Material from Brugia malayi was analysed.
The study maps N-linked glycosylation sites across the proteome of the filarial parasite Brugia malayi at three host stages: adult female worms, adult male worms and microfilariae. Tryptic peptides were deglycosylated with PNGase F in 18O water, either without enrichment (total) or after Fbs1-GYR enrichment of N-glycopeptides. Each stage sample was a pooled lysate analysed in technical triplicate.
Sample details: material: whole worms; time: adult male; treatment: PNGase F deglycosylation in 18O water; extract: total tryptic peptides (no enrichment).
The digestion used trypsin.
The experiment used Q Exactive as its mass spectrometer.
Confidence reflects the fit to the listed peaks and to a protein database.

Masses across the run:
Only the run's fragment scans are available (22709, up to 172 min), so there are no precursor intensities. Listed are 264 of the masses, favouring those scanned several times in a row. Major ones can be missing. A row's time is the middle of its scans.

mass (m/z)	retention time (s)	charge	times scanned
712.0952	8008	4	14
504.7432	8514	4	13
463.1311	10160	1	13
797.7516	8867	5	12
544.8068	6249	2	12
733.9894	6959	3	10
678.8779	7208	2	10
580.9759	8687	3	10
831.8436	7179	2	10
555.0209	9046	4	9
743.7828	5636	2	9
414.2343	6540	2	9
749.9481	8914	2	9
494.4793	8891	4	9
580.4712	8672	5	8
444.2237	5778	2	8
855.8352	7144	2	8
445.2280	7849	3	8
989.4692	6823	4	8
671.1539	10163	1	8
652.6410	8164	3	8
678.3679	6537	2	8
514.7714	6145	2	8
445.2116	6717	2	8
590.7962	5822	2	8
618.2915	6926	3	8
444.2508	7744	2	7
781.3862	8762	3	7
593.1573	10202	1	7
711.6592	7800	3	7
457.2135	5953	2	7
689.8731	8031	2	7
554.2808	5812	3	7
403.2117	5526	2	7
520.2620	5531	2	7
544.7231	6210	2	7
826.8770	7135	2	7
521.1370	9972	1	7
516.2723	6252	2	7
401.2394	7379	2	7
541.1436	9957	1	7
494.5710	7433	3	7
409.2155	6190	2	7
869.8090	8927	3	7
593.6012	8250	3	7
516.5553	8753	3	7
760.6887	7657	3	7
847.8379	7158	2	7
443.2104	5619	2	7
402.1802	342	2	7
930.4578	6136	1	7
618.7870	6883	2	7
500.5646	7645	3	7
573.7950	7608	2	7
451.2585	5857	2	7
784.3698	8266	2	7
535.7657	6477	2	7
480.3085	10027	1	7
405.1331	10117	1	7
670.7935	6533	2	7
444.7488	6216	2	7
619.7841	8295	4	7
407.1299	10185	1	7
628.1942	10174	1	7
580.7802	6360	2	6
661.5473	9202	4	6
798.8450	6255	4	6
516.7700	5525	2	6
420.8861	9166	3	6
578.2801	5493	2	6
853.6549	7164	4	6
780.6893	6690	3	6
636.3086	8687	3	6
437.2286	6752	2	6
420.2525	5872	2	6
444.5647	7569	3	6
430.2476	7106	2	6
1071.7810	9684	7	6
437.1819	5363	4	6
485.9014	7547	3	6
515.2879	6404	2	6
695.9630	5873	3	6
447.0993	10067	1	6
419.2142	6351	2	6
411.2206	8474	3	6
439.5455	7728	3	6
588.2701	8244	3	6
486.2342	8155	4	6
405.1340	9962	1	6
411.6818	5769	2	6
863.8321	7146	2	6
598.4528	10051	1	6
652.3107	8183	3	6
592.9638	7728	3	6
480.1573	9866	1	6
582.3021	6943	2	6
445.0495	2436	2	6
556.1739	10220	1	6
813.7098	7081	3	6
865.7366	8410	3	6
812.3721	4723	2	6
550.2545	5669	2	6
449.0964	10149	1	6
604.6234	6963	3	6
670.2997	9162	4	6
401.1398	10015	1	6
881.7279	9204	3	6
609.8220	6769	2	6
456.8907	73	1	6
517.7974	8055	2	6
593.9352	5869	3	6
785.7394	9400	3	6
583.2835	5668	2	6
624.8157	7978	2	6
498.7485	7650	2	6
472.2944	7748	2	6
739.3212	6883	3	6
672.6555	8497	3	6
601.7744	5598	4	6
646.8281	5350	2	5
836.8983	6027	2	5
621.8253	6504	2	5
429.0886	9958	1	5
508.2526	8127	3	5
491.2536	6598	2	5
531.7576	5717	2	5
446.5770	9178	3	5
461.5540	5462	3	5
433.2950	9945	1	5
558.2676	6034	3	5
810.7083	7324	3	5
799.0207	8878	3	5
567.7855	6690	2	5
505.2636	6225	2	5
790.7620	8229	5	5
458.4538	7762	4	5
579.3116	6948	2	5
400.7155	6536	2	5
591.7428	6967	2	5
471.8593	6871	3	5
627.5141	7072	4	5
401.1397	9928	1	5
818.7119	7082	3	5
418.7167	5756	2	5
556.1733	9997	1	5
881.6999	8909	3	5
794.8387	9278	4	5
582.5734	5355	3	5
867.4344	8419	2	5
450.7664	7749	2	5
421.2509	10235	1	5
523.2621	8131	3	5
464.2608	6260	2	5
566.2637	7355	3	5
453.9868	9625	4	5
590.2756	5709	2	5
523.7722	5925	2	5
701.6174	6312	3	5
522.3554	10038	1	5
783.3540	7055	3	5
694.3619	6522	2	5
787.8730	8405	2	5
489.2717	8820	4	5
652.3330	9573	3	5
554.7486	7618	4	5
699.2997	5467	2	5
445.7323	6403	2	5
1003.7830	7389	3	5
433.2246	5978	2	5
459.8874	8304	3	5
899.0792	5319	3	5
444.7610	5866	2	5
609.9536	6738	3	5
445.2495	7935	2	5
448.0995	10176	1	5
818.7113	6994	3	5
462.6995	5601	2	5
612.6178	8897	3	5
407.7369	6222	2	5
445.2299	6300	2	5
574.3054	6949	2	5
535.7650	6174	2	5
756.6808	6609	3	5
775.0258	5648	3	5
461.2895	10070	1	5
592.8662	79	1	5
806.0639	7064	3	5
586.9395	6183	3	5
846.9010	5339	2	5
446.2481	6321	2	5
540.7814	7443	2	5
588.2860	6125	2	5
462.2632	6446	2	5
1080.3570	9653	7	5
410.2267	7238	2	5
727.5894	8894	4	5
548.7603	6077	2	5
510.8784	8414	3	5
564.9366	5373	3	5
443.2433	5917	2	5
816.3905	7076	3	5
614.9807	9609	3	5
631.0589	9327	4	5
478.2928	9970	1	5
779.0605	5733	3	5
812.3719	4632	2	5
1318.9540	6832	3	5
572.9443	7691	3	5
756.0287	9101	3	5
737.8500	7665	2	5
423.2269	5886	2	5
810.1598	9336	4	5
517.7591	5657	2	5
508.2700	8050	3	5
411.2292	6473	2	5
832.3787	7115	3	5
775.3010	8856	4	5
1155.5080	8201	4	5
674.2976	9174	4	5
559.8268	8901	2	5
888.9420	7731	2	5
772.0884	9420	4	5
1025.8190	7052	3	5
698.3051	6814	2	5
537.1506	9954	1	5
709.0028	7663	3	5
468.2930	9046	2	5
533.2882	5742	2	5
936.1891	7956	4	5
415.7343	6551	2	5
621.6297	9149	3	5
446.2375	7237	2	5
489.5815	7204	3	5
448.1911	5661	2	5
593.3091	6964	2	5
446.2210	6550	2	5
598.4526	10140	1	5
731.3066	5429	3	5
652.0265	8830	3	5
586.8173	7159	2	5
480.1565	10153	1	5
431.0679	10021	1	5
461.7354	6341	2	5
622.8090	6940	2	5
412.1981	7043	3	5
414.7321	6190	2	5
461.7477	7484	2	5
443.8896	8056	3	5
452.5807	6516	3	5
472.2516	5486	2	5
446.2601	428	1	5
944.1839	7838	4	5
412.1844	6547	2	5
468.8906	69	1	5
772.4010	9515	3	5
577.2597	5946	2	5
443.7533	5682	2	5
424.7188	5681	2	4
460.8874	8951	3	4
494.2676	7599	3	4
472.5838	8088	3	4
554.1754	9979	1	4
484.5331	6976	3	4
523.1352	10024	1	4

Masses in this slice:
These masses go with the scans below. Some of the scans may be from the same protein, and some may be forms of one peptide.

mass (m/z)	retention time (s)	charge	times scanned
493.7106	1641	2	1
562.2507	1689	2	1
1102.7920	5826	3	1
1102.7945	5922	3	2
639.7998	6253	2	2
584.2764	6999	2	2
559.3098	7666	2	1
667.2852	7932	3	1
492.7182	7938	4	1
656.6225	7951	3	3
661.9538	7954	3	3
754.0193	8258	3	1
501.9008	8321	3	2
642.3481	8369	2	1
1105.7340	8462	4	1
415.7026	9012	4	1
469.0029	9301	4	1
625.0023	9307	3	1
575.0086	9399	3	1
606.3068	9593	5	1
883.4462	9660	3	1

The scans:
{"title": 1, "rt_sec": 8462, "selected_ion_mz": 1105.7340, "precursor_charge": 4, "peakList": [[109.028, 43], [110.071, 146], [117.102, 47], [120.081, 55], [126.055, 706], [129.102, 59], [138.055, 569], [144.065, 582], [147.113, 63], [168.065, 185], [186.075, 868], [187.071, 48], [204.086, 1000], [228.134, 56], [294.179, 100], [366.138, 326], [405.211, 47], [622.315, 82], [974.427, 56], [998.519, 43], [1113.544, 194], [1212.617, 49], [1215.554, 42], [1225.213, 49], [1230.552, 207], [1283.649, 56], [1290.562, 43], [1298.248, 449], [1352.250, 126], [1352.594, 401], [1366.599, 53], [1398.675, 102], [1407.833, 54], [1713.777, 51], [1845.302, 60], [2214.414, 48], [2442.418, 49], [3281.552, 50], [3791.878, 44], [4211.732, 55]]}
Call: unidentified

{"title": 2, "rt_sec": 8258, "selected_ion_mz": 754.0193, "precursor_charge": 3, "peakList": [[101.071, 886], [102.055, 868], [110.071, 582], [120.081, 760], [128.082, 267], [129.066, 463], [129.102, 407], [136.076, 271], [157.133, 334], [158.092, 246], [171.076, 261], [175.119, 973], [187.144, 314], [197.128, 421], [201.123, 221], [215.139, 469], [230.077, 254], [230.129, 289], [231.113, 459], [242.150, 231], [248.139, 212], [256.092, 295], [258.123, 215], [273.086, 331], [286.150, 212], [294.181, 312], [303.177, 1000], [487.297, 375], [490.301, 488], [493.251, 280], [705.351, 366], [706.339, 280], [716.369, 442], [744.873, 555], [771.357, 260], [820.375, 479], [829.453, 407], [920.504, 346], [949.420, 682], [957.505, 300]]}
Call: INHQMFAQQNVEDSLSDQR, probability 90%
Protein: BMA-PQN-59 (Bma-pqn-59, A0A0K0JIU2)
What each peak is:
- 101.071: Imm-Q
- 102.055: Imm-E
- 110.071: Imm-H
- 120.081: Imm-F
- 158.092: y1-NH3+
- 175.119: y1+
- 286.150: y2-NH3+
- 303.177: y2+
- 493.251: b4+
- 705.351: y6+
- 771.357: b6+
- 820.375: y7+
- 949.420: y8+

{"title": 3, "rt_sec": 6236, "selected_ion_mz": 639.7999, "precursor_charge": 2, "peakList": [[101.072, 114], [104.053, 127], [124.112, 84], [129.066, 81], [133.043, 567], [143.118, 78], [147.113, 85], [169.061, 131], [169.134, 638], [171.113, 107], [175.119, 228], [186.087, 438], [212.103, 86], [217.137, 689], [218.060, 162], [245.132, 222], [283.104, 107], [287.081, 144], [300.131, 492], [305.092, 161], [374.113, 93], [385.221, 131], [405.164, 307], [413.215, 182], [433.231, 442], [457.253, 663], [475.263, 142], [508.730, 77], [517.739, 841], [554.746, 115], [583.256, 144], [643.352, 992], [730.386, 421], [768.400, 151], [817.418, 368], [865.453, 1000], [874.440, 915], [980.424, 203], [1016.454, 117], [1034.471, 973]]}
Call: LMC[Carbamidomethyl]GSSPASNVR, probability 99%
Protein: Bm2964 (Bm2964, A0A0I9N5M5)
What each peak is:
- 104.053: Imm-M
- 133.043: Imm-C(cam)
- 175.119: y1+
- 217.137: a2+
- 218.060: C[Carbamidomethyl]G internal
- 245.132: b2+
- 287.081: C[Carbamidomethyl]GS-H2O internal
- 305.092: C[Carbamidomethyl]GS internal
- 405.164: b3+
- 457.253: y4-H2O+
- 475.263: y4+
- 508.730: y10-H2O++
- 517.739: y10++
- 583.256: y11++
- 643.352: y6+
- 730.386: y7+
- 817.418: y8+
- 874.440: y9+
- 1016.454: y10-H2O+
- 1034.471: y10+

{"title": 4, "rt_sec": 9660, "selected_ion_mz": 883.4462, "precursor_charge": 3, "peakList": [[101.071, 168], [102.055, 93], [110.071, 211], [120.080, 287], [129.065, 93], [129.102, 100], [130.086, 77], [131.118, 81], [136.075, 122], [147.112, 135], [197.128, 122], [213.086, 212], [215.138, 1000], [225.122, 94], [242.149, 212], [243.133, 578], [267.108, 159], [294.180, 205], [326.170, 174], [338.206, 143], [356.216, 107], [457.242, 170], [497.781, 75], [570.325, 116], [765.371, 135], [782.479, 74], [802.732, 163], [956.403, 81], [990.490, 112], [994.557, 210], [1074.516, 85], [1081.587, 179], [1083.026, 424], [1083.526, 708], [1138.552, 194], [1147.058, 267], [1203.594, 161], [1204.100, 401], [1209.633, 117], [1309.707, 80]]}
Call: EIIQGEQFEHEVQSPDLVIYFK, probability 99%
Protein: Adenylate kinase isoenzyme 1, putative (Bm9070, A0A0J9Y6U2)
What each peak is:
- 101.071: Imm-Q
- 102.055: a1+
- 110.071: Imm-H
- 120.080: Imm-F
- 129.102: y1-H2O+
- 130.086: y1-NH3+
- 136.075: Imm-Y
- 147.112: y1+
- 213.086: PD internal
- 215.138: a2+
- 225.122: b2-H2O+
- 242.149: IQ internal
- 243.133: b2+
- 267.108: EH internal
- 294.180: y2+
- 326.170: PDL internal
- 338.206: b3-H2O+
- 356.216: b3+
- 457.242: y3+
- 497.781: y8++
- 570.325: y4+
- 782.479: y6+
- 802.732: y20+++
- 994.557: y8+
- 1074.516: b9+
- 1081.587: y9+
- 1083.026: y18++
- 1083.526: y18++ 13C
- 1138.552: y19-NH3++
- 1147.058: y19++
- 1203.594: y20++
- 1204.100: y20++ 13C

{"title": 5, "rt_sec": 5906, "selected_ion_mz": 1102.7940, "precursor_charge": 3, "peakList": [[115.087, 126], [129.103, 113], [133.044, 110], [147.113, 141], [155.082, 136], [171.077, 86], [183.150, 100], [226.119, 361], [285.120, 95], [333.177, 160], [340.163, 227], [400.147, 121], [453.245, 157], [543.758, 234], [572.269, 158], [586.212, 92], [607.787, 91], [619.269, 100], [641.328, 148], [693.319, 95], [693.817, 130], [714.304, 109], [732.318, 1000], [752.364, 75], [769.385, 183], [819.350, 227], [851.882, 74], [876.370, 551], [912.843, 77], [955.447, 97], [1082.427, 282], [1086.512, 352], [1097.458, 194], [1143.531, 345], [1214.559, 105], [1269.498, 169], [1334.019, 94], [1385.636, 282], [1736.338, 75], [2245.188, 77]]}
Call: TSPQNLQGEDQC[Carbamidomethyl]C[Carbamidomethyl]SC[Carbamidomethyl]GVGNAGPLGSP[Oxidation]GNDGEK, probability 40%
Protein: Bm4507, isoform b (Bm4507, A0A0J9XPR8), if the peptide is right
What each peak is:
- 129.103: y1-H2O+
- 133.044: Imm-C(cam)
- 147.113: y1+
- 155.082: GP internal
- 171.077: b2-H2O+
- 226.119: PQ internal
- 285.120: P[Oxidation]GN internal
- 333.177: y3+
- 340.163: PQN internal
- 400.147: P[Oxidation]GND internal
- 453.245: PQNL internal
- 543.758: y11++
- 572.269: y12++
- 586.212: P[Oxidation]GNDGE internal
- 607.787: y13++
- 619.269: y6+
- 641.328: b6+
- 693.319: y15++
- 693.817: y15++ 13C
- 714.304: y7-H2O+
- 732.318: y7+
- 752.364: b7-NH3+
- 769.385: b7+
- 819.350: y8+
- 876.370: y9+
- 955.447: b9+
- 1086.512: y11+
- 1143.531: y12+
- 1214.559: y13+
- 1269.498: y25++
- 1385.636: y15+

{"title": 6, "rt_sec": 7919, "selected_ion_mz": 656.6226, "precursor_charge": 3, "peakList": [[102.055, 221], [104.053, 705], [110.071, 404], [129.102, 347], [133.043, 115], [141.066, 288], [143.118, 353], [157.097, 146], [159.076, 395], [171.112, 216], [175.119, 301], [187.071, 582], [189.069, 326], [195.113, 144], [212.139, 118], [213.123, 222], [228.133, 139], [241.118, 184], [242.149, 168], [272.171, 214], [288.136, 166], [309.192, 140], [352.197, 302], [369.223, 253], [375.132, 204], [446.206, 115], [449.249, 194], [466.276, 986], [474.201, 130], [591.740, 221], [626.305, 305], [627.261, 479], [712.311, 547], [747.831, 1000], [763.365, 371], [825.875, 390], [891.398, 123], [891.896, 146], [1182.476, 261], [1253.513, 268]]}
Call: GEMGVAGIAGSC[Carbamidomethyl]DHC[Carbamidomethyl]PPPR, probability 99%
Protein: Bm4507, isoform b (Bm4507, A0A0J9XPR8)
What each peak is:
- 102.055: Imm-E
- 104.053: Imm-M
- 110.071: Imm-H
- 129.102: GV-CO internal
- 133.043: Imm-C(cam)
- 143.118: VA-CO internal
- 157.097: GV internal
- 159.076: a2+
- 171.112: VA internal
- 175.119: y1+
- 187.071: b2+
- 189.069: MG internal
- 195.113: PP internal
- 228.133: GVA internal
- 242.149: AGI internal
- 272.171: y2+
- 288.136: MGV internal
- 352.197: y3-NH3+
- 369.223: y3+
- 375.132: b4+
- 446.206: a5+
- 449.249: y4-NH3+
- 466.276: y4+
- 474.201: b5+
- 591.740: y10++
- 626.305: y5+
- 627.261: y11++
- 712.311: y13++
- 747.831: y14++
- 763.365: y6+
- 825.875: y16++
- 891.398: y17++
- 891.896: y17++ 13C
- 1182.476: y10+
- 1253.513: y11+

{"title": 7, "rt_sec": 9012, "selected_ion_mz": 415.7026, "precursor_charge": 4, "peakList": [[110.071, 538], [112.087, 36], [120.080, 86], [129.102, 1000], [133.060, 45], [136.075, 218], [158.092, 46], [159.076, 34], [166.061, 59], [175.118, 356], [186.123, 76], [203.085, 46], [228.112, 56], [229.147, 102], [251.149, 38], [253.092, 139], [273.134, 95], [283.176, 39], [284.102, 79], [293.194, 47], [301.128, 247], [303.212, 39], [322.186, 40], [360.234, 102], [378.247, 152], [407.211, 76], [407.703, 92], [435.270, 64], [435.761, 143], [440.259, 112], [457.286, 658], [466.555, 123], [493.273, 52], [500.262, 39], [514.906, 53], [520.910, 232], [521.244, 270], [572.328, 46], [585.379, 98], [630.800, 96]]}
Call: VYHDC[Carbamidomethyl]DDGLKPGKR, probability 99%
Protein: Bm2964 (Bm2964, A0A0I9N5M5)
What each peak is:
- 110.071: Imm-H
- 112.087: Imm-R-NH3
- 136.075: Imm-Y
- 158.092: y1-NH3+
- 175.118: y1+
- 186.123: GK internal
- 229.147: y4++
- 253.092: HD internal
- 273.134: YH-CO internal
- 283.176: KPG internal
- 293.194: y5++
- 301.128: YH internal
- 303.212: y2+
- 360.234: y3+
- 378.247: y7++
- 435.761: y8++
- 440.259: y4-NH3+
- 457.286: y4+
- 466.555: y12+++
- 493.273: y9++
- 520.910: y13+++
- 521.244: y13+++ 13C
- 585.379: y5+
- 630.800: y11++

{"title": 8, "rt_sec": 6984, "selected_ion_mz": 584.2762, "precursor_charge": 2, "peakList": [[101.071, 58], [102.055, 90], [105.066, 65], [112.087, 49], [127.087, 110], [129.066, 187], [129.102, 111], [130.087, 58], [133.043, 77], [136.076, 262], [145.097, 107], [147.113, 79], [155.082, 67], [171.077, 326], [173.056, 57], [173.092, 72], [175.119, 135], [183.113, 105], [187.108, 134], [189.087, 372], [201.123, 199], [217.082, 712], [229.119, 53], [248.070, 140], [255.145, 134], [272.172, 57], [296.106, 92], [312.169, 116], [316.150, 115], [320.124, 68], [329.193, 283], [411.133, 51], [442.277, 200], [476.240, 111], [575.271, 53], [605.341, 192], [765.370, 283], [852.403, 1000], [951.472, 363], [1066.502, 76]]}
Call: TDVSC[Carbamidomethyl]YLGPR, probability 99%
Protein: Bm12715 (Bm12715, A0A1I9GBR3)
What each peak is:
- 112.087: Imm-R-NH3
- 127.087: GP-CO internal
- 133.043: Imm-C(cam)
- 136.076: Imm-Y
- 155.082: GP internal
- 175.119: y1+
- 187.108: VS internal
- 189.087: a2+
- 217.082: b2+
- 248.070: SC[Carbamidomethyl] internal
- 255.145: y2-NH3+
- 272.172: y2+
- 312.169: y3-NH3+
- 316.150: b3+
- 329.193: y3+
- 411.133: SC[Carbamidomethyl]Y internal
- 442.277: y4+
- 476.240: y8++
- 575.271: p-H2O++
- 605.341: y5+
- 765.370: y6+
- 852.403: y7+
- 951.472: y8+
- 1066.502: y9+

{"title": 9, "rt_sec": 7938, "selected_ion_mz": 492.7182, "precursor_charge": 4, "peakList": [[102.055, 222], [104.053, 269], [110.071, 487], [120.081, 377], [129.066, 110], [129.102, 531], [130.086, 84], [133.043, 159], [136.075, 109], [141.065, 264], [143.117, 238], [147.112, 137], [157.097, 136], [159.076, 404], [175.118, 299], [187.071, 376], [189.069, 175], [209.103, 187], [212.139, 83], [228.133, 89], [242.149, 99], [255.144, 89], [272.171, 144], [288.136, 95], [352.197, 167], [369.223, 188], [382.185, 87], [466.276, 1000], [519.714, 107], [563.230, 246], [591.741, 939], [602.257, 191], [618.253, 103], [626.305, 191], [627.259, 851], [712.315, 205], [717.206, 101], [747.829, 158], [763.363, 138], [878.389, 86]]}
The same neutral mass as scan 6, in a different charge state and at about the same time. Recurring here: that scan's y3+, y4+, y5+, y6+, y10++, y11++, y13++ and y14++.
Call: GEMGVAGIAGSC[Carbamidomethyl]DHC[Carbamidomethyl]PPPR, probability 99%
Protein: Bm4507, isoform b (Bm4507, A0A0J9XPR8)
What each peak is:
- 102.055: Imm-E
- 104.053: Imm-M
- 110.071: Imm-H
- 129.066: AG internal
- 129.102: GV-CO internal
- 133.043: Imm-C(cam)
- 157.097: GV internal
- 159.076: a2+
- 175.118: y1+
- 187.071: b2+
- 189.069: MG internal
- 228.133: GVA internal
- 242.149: AGI internal
- 255.144: y2-NH3+
- 272.171: y2+
- 288.136: MGV internal
- 352.197: y3-NH3+
- 369.223: y3+
- 382.185: y6++
- 466.276: y4+
- 519.714: y8++
- 563.230: y9++
- 591.741: y10++
- 602.257: b7+
- 618.253: y11-H2O++
- 626.305: y5+
- 627.259: y11++
- 712.315: y13++
- 747.829: y14++
- 763.363: y6+
- 878.389: y7+

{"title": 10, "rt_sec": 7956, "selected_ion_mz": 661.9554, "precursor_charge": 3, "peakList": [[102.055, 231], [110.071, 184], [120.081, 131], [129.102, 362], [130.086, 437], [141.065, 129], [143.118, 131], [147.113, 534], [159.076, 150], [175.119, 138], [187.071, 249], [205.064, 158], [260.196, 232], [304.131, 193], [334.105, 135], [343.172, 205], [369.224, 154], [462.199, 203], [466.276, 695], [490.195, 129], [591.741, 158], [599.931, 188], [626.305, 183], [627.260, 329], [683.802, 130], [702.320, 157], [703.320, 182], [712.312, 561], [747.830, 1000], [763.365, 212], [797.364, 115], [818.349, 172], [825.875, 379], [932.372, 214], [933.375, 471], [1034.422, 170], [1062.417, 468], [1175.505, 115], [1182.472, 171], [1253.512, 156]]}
Relative to scan 6, this peptide measures about 16.00 Da heavier. Shared peaks include that scan's y6+, y10+, y10++, y11+, y11++, y13++, y14++ and y16++. Shifted by that mass: that scan's b5+ to 490.195.
Call: GEM[Oxidation]GVAGIAGSC[Carbamidomethyl]DHC[Carbamidomethyl]PPPR, probability 99%
Protein: Bm4507, isoform b (Bm4507, A0A0J9XPR8)
What each peak is:
- 102.055: Imm-E
- 110.071: Imm-H
- 159.076: a2+
- 175.119: y1+
- 187.071: b2+
- 205.064: M[Oxidation]G internal
- 304.131: M[Oxidation]GV internal
- 334.105: b3+
- 369.224: y3+
- 462.199: a5+
- 466.276: y4+
- 490.195: b5+
- 591.741: y10++
- 599.931: y17+++
- 626.305: y5+
- 627.260: y11++
- 683.802: y12++
- 712.312: y13++
- 747.830: y14++
- 763.365: y6+
- 797.364: y15++
- 825.875: y16++
- 1182.472: y10+
- 1253.512: y11+

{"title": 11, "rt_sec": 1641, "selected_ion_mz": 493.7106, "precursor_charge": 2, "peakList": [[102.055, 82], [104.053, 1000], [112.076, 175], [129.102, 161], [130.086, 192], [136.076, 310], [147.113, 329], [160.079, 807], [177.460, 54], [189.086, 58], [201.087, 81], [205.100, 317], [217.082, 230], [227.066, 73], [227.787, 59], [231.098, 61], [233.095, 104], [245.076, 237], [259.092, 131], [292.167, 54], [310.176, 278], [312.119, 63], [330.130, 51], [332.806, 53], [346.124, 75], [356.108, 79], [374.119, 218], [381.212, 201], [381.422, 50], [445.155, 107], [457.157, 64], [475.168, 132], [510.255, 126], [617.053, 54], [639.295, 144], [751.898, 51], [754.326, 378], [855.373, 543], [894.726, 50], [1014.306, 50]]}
Call: MTDEEAYK, probability 99%
Protein: proteasome endopeptidase complex (bma-pbs-5, A0A0H5S712)
What each peak is:
- 102.055: Imm-E
- 104.053: Imm-M
- 129.102: y1-H2O+
- 130.086: y1-NH3+
- 136.076: Imm-Y
- 147.113: y1+
- 189.086: TD-CO internal
- 201.087: EA internal
- 205.100: a2+
- 217.082: TD internal
- 227.066: DE-H2O internal
- 231.098: EE-CO internal
- 233.095: b2+
- 245.076: DE internal
- 259.092: EE internal
- 292.167: y2-H2O+
- 310.176: y2+
- 312.119: EEA-H2O internal
- 330.130: EEA internal
- 346.124: TDE internal
- 356.108: DEE-H2O internal
- 374.119: DEE internal
- 381.212: y3+
- 445.155: DEEA internal
- 475.168: TDEE internal
- 510.255: y4+
- 639.295: y5+
- 754.326: y6+
- 855.373: y7+

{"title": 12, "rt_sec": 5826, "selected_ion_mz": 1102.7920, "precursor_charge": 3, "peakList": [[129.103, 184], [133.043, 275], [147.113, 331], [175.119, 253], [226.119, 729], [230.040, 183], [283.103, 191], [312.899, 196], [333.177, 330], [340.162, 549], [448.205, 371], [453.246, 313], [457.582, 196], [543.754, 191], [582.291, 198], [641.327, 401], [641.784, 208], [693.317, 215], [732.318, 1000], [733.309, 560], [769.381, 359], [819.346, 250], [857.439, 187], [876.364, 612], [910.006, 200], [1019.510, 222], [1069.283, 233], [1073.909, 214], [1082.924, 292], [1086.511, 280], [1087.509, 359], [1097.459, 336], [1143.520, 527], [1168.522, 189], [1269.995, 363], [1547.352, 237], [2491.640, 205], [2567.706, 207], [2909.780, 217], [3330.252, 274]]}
Call: TSPQNLQGEDQC[Carbamidomethyl]C[Carbamidomethyl]SC[Carbamidomethyl]GVGNAGPLGSP[Oxidation]GNDGEK, probability 40%
Protein: Bm4507, isoform b (Bm4507, A0A0J9XPR8), if the peptide is right
What each peak is:
- 129.103: y1-H2O+
- 133.043: Imm-C(cam)
- 147.113: y1+
- 226.119: AGP internal
- 333.177: y3+
- 340.162: PQN internal
- 448.205: y4+
- 453.246: PQNL internal
- 543.754: y11++
- 641.327: b6+
- 693.317: y15++
- 732.318: y7+
- 769.381: b7+
- 819.346: y8+
- 876.364: y9+
- 1086.511: y11+
- 1087.509: y11+ 13C
- 1143.520: y12+

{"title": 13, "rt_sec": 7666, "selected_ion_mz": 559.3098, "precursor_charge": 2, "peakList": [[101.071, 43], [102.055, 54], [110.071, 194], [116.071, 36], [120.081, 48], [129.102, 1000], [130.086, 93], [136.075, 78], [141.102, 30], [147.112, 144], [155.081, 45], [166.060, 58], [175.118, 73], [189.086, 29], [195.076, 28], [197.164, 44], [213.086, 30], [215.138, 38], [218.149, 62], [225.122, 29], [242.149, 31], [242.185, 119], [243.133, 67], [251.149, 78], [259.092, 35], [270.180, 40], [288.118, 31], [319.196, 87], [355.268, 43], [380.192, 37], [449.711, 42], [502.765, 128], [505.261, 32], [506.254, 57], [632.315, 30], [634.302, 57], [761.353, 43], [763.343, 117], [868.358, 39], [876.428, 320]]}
Call: IKIEEADTAK, probability 99%
Protein: Uncharacterized protein (Bm8950, A0A4E9FC71)
What each peak is:
- 102.055: Imm-E
- 129.102: y1-H2O+
- 130.086: y1-NH3+
- 147.112: y1+
- 218.149: y2+
- 242.185: b2+
- 288.118: ADT internal
- 319.196: y3+
- 355.268: b3+
- 502.765: y9++
- 505.261: y5+
- 634.302: y6+
- 763.343: y7+
- 876.428: y8+

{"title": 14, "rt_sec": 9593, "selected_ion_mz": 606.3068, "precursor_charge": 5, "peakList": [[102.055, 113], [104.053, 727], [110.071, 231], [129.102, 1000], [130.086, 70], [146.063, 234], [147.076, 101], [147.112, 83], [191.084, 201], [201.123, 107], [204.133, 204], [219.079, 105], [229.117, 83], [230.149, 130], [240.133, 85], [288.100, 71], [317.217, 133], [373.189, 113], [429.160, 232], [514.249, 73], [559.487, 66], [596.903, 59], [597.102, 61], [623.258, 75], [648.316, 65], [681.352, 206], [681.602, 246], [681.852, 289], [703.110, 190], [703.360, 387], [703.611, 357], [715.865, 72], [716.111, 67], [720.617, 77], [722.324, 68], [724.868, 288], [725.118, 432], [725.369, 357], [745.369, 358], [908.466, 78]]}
Call: MSSPC[Carbamidomethyl]HVEVILSEKEEVVTKPTDDIGK, probability 90%
Protein: Large ribosomal subunit protein uL22 (bma-rpl-17, A0A0K0JP61)
What each peak is:
- 102.055: Imm-E
- 104.053: Imm-M
- 110.071: Imm-H
- 129.102: y1-H2O+
- 130.086: y1-NH3+
- 147.112: y1+
- 191.084: a2+
- 204.133: y2+
- 219.079: b2+
- 288.100: b3-H2O+
- 317.217: y3+
- 373.189: y7++
- 429.160: PTDD internal
- 623.258: PC[Carbamidomethyl]HVE internal
- 648.316: y6+
- 715.865: y13++
- 722.324: PC[Carbamidomethyl]HVEV internal
- 745.369: y7+

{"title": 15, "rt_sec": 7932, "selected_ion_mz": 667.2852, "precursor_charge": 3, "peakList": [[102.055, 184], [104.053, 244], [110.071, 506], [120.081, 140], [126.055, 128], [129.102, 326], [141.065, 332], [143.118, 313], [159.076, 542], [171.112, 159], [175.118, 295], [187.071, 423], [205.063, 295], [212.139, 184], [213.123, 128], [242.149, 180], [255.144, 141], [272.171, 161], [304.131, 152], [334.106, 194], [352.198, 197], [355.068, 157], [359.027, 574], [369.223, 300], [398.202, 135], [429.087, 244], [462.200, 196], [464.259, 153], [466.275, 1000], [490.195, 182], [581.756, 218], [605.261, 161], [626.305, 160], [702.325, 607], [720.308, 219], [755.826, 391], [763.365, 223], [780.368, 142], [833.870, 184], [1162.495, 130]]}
Call: no confident match

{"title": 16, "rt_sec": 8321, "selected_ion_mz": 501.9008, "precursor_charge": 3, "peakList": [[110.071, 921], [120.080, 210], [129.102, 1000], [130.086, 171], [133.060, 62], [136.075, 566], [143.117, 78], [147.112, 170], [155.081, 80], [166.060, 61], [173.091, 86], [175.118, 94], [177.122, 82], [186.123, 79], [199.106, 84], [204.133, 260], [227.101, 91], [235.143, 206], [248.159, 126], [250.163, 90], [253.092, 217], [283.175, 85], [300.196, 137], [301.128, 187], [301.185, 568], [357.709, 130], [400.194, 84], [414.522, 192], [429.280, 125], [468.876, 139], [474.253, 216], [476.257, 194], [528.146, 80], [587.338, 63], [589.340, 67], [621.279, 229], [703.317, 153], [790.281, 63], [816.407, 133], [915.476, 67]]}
Compared with scan 7, this peptide measures about 156.10 Da lighter. Shifted by that mass, divided by the ion's charge: that scan's y2+ to 147.112 (y1+ here), y3+ to 204.133 (y2+ here), y4+ to 301.185 (y3+ here), y5+ to 429.280 (y4+ here), y7++ to 300.196 (y6++ here).
Call: VYHDC[Carbamidomethyl]DDGLKPGK, probability 99%
Protein: Bm2964 (Bm2964, A0A0I9N5M5)
What each peak is:
- 110.071: Imm-H
- 129.102: y1-H2O+
- 130.086: y1-NH3+
- 136.075: Imm-Y
- 147.112: y1+
- 155.081: PG internal
- 186.123: y2-H2O+
- 204.133: y2+
- 235.143: a2+
- 253.092: HD internal
- 283.175: y3-H2O+
- 300.196: y6++
- 301.128: YH internal
- 301.185: y3+
- 357.709: y7++
- 400.194: b3+
- 414.522: y11+++
- 429.280: y4+
- 468.876: y12+++
- 528.146: HDC[Carbamidomethyl]D internal
- 621.279: y11++
- 790.281: b6+

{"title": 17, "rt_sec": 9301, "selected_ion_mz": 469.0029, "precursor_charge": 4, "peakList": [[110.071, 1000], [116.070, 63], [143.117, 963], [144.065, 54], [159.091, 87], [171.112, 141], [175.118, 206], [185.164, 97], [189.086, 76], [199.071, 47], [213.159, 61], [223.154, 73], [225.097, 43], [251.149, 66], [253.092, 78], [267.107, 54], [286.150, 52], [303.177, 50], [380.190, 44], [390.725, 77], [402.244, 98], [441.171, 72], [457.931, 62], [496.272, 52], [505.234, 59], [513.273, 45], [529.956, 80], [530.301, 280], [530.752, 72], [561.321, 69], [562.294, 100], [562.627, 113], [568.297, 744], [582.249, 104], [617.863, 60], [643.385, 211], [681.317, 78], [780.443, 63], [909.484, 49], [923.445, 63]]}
Call: GLDTDHLVIEHIQVQR, probability 99%
Protein: Large ribosomal subunit protein uL22 (bma-rpl-17, A0A0K0JP61)
What each peak is:
- 110.071: Imm-H
- 143.117: a2+
- 171.112: b2+
- 175.118: y1+
- 185.164: LV-CO internal
- 213.159: LV internal
- 223.154: HL-CO internal
- 225.097: DH-CO internal
- 251.149: HL internal
- 253.092: DH internal
- 267.107: EH internal
- 286.150: y2-NH3+
- 303.177: y2+
- 380.190: IEH internal
- 390.725: y6++
- 402.244: y3+
- 457.931: y11+++
- 496.272: y12+++
- 513.273: y4-NH3+
- 529.956: y13+++
- 530.301: y4+
- 561.321: y9++
- 568.297: y14+++
- 617.863: y10++
- 643.385: y5+
- 780.443: y6+
- 909.484: y7+

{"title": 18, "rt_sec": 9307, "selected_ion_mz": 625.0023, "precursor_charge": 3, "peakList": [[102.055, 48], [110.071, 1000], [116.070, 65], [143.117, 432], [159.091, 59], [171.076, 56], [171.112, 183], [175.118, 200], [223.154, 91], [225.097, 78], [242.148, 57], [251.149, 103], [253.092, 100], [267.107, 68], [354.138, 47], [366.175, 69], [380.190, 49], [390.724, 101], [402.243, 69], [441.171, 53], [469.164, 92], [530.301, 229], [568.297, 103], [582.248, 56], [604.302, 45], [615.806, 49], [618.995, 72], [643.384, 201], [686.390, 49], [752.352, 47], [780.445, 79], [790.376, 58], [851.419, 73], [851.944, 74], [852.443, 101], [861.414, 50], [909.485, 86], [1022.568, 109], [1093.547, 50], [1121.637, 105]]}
Same neutral mass as scan 17, in a different charge state and at about the same time. Shared peaks include scan 17's y1+, y3+, y4+, y5+, y6+, y6++, y7+ and y14+++.
Call: GLDTDHLVIEHIQVQR, probability 99%
Protein: Large ribosomal subunit protein uL22 (bma-rpl-17, A0A0K0JP61)
What each peak is:
- 102.055: Imm-E
- 110.071: Imm-H
- 143.117: a2+
- 171.112: b2+
- 175.118: y1+
- 223.154: HL-CO internal
- 225.097: DH-CO internal
- 242.148: IQ internal
- 251.149: HL internal
- 253.092: DH internal
- 267.107: EH internal
- 354.138: TDH internal
- 366.175: DHL internal
- 380.190: IEH internal
- 390.724: y6++
- 402.243: y3+
- 469.164: DTDH internal
- 530.301: y4+
- 568.297: y14+++
- 615.806: b11++
- 618.995: p-H2O+++
- 643.384: y5+
- 686.390: y11++
- 752.352: b7+
- 780.445: y6+
- 851.419: b8+
- 851.944: y14++
- 852.443: y14++ 13C
- 909.485: y7+
- 1022.568: y8+
- 1093.547: b10+
- 1121.637: y9+

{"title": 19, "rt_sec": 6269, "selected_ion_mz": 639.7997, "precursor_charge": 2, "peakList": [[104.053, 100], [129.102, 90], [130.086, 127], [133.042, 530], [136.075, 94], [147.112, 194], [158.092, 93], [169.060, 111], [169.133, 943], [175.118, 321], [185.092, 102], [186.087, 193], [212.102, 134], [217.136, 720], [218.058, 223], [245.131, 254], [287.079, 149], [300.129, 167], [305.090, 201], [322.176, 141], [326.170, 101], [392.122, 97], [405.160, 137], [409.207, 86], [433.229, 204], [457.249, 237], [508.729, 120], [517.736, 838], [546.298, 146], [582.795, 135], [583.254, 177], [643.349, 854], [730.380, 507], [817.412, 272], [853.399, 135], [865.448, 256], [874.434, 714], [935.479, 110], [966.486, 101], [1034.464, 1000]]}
The same precursor as scan 3. Recurring here: scan 3's y1+, y6+, y7+, y8+, y9+, y10+, y10++ and y11++.
Call: LMC[Carbamidomethyl]GSSPASNVR, probability 99%
Protein: Bm2964 (Bm2964, A0A0I9N5M5)
What each peak is:
- 104.053: Imm-M
- 133.042: Imm-C(cam)
- 158.092: y1-NH3+
- 175.118: y1+
- 185.092: SP internal
- 217.136: a2+
- 218.058: C[Carbamidomethyl]G internal
- 245.131: b2+
- 287.079: C[Carbamidomethyl]GS-H2O internal
- 305.090: C[Carbamidomethyl]GS internal
- 322.176: y6++
- 392.122: C[Carbamidomethyl]GSS internal
- 405.160: b3+
- 409.207: y8++
- 457.249: y4-H2O+
- 508.729: y10-H2O++
- 517.736: y10++
- 546.298: y5+
- 583.254: y11++
- 643.349: y6+
- 730.380: y7+
- 817.412: y8+
- 874.434: y9+
- 1034.464: y10+

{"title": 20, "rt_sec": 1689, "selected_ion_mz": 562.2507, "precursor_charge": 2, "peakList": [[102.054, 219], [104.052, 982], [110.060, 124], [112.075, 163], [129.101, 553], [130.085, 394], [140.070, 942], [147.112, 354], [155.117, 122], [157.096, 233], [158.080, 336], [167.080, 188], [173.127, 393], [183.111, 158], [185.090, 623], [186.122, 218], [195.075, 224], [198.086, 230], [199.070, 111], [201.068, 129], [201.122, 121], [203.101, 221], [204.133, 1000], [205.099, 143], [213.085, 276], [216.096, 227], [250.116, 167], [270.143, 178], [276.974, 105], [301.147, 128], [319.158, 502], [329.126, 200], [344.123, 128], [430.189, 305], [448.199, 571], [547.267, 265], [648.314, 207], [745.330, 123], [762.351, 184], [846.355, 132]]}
Call: ETMNTVEDGK, probability 99%
Protein: Uncharacterized protein (Bm8950, A0A4E9FC71)
What each peak is:
- 102.054: a1+
- 104.052: Imm-M
- 129.101: y1-H2O+
- 130.085: y1-NH3+
- 147.112: y1+
- 173.127: TV-CO internal
- 183.111: TV-H2O internal
- 186.122: y2-H2O+
- 198.086: NT-H2O internal
- 201.122: TV internal
- 203.101: a2+
- 204.133: y2+
- 213.085: b2-H2O+
- 216.096: NT internal
- 301.147: y3-H2O+
- 319.158: y3+
- 344.123: b3-H2O+
- 430.189: y4-H2O+
- 448.199: y4+
- 547.267: y5+
- 648.314: y6+
- 745.330: y7-NH3+
- 762.351: y7+

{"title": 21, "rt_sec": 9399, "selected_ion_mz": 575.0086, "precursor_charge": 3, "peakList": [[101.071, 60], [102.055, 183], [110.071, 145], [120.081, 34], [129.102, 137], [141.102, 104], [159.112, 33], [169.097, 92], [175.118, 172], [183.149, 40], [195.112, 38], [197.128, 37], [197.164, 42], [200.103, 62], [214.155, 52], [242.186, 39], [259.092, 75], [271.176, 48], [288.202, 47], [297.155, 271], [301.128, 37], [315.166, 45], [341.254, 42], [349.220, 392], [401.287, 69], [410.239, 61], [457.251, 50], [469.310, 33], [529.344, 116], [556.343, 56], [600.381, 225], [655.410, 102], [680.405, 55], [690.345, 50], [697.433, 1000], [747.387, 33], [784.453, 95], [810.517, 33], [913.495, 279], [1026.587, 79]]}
Call: KIVQSVEELPAQIIR, probability 99%
Protein: Protein quiver (Bm2228, A0A4E9F650)
What each peak is:
- 101.071: Imm-Q
- 102.055: Imm-E
- 141.102: PA-CO internal
- 169.097: PA internal
- 175.118: y1+
- 200.103: AQ internal
- 242.186: b2+
- 259.092: EE internal
- 271.176: y2-NH3+
- 288.202: y2+
- 297.155: PAQ internal
- 315.166: VQS internal
- 341.254: b3+
- 349.220: y6++
- 401.287: y3+
- 410.239: LPAQ internal
- 457.251: b8++
- 469.310: b4+
- 529.344: y4+
- 556.343: b5+
- 600.381: y5+
- 655.410: b6+
- 680.405: y6-NH3+
- 697.433: y6+
- 784.453: b7+
- 810.517: y7+
- 913.495: b8+
- 1026.587: b9+

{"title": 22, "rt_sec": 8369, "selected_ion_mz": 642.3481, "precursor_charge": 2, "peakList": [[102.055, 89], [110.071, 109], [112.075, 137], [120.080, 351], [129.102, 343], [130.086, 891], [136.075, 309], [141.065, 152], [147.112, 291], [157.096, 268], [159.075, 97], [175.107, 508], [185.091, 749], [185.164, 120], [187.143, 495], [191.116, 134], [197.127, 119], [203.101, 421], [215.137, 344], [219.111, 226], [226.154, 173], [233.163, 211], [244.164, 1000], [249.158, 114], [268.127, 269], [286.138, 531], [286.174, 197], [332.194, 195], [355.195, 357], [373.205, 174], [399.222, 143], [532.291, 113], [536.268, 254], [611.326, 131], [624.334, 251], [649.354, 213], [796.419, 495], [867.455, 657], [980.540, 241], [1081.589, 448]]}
Call: TTTLAFIYEPK, probability 99%
Protein: proteasome endopeptidase complex (bma-pbs-5, A0A0H5S712)
What each peak is:
- 102.055: Imm-E
- 120.080: Imm-F
- 129.102: y1-H2O+
- 130.086: y1-NH3+
- 136.075: Imm-Y
- 147.112: y1+
- 175.107: a2+
- 185.091: b2-H2O+
- 187.143: TL-CO internal
- 191.116: AF-CO internal
- 197.127: TL-H2O internal
- 203.101: b2+
- 215.137: TL internal
- 219.111: AF internal
- 226.154: y2-H2O+
- 244.164: y2+
- 286.138: b3-H2O+
- 286.174: TLA internal
- 332.194: LAF internal
- 355.195: y3-H2O+
- 373.205: y3+
- 399.222: b4-H2O+
- 532.291: y9-H2O++
- 536.268: y4+
- 649.354: y5+
- 796.419: y6+
- 867.455: y7+
- 980.540: y8+
- 1081.589: y9+

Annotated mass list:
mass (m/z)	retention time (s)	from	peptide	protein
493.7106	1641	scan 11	MTDEEAYK	bma-pbs-5
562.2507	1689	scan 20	ETMNTVEDGK	Uncharacterized protein (A0A4E9FC71)
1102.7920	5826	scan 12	TSPQNLQGEDQC[Carbamidomethyl]C[Carbamidomethyl]SC[Carbamidomethyl]GVGNAGPLGSP[Oxidation]GNDGEK (only a guess)	Bm4507, isoform b (A0A0J9XPR8), if the peptide is right
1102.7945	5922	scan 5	TSPQNLQGEDQC[Carbamidomethyl]C[Carbamidomethyl]SC[Carbamidomethyl]GVGNAGPLGSP[Oxidation]GNDGEK (only a guess)	Bm4507, isoform b (A0A0J9XPR8), if the peptide is right
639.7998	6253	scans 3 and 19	LMC[Carbamidomethyl]GSSPASNVR	Bm2964 (A0A0I9N5M5)
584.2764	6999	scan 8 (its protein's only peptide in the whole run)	TDVSC[Carbamidomethyl]YLGPR	Bm12715 (A0A1I9GBR3) (rests on one peptide)
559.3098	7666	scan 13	IKIEEADTAK	Uncharacterized protein (A0A4E9FC71)
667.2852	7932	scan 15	unknown	-
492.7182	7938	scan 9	GEMGVAGIAGSC[Carbamidomethyl]DHC[Carbamidomethyl]PPPR	Bm4507, isoform b (A0A0J9XPR8)
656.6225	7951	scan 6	GEMGVAGIAGSC[Carbamidomethyl]DHC[Carbamidomethyl]PPPR	Bm4507, isoform b (A0A0J9XPR8)
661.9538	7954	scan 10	GEM[Oxidation]GVAGIAGSC[Carbamidomethyl]DHC[Carbamidomethyl]PPPR	Bm4507, isoform b (A0A0J9XPR8)
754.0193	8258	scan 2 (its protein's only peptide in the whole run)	INHQMFAQQNVEDSLSDQR	Bma-pqn-59 (rests on one peptide)
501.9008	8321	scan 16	VYHDC[Carbamidomethyl]DDGLKPGK	Bm2964 (A0A0I9N5M5)
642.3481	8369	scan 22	TTTLAFIYEPK	bma-pbs-5
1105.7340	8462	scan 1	unknown	-
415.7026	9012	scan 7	VYHDC[Carbamidomethyl]DDGLKPGKR	Bm2964 (A0A0I9N5M5)
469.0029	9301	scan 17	GLDTDHLVIEHIQVQR	bma-rpl-17
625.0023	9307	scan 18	GLDTDHLVIEHIQVQR	bma-rpl-17
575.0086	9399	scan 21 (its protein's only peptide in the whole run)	KIVQSVEELPAQIIR	Protein quiver (A0A4E9F650) (rests on one peptide)
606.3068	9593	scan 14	MSSPC[Carbamidomethyl]HVEVILSEKEEVVTKPTDDIGK	bma-rpl-17
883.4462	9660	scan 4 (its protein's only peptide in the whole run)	EIIQGEQFEHEVQSPDLVIYFK	Adenylate kinase isoenzyme 1, putative (A0A0J9Y6U2) (rests on one peptide)

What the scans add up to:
- Scans 3, 7, 16 and 19: 3 peptides of Bm2964 (Bm2964, A0A0I9N5M5). These scans cover residues 28-39 and 84-97 of its 139 residues.
- Scans 11 and 22: 2 peptides of proteasome endopeptidase complex (bma-pbs-5, A0A0H5S712). These scans cover residues 56-66 and 209-216 of its 277 residues.
- Scans 13 and 20: 2 peptides of Uncharacterized protein (Bm8950, A0A4E9FC71). These scans cover residues 294-303 and 338-347 of its 419 residues.
- Scans 14, 17 and 18: 2 peptides of Large ribosomal subunit protein uL22 (bma-rpl-17, A0A0K0JP61). These scans cover residues 108-123 and 142-168 of its 186 residues.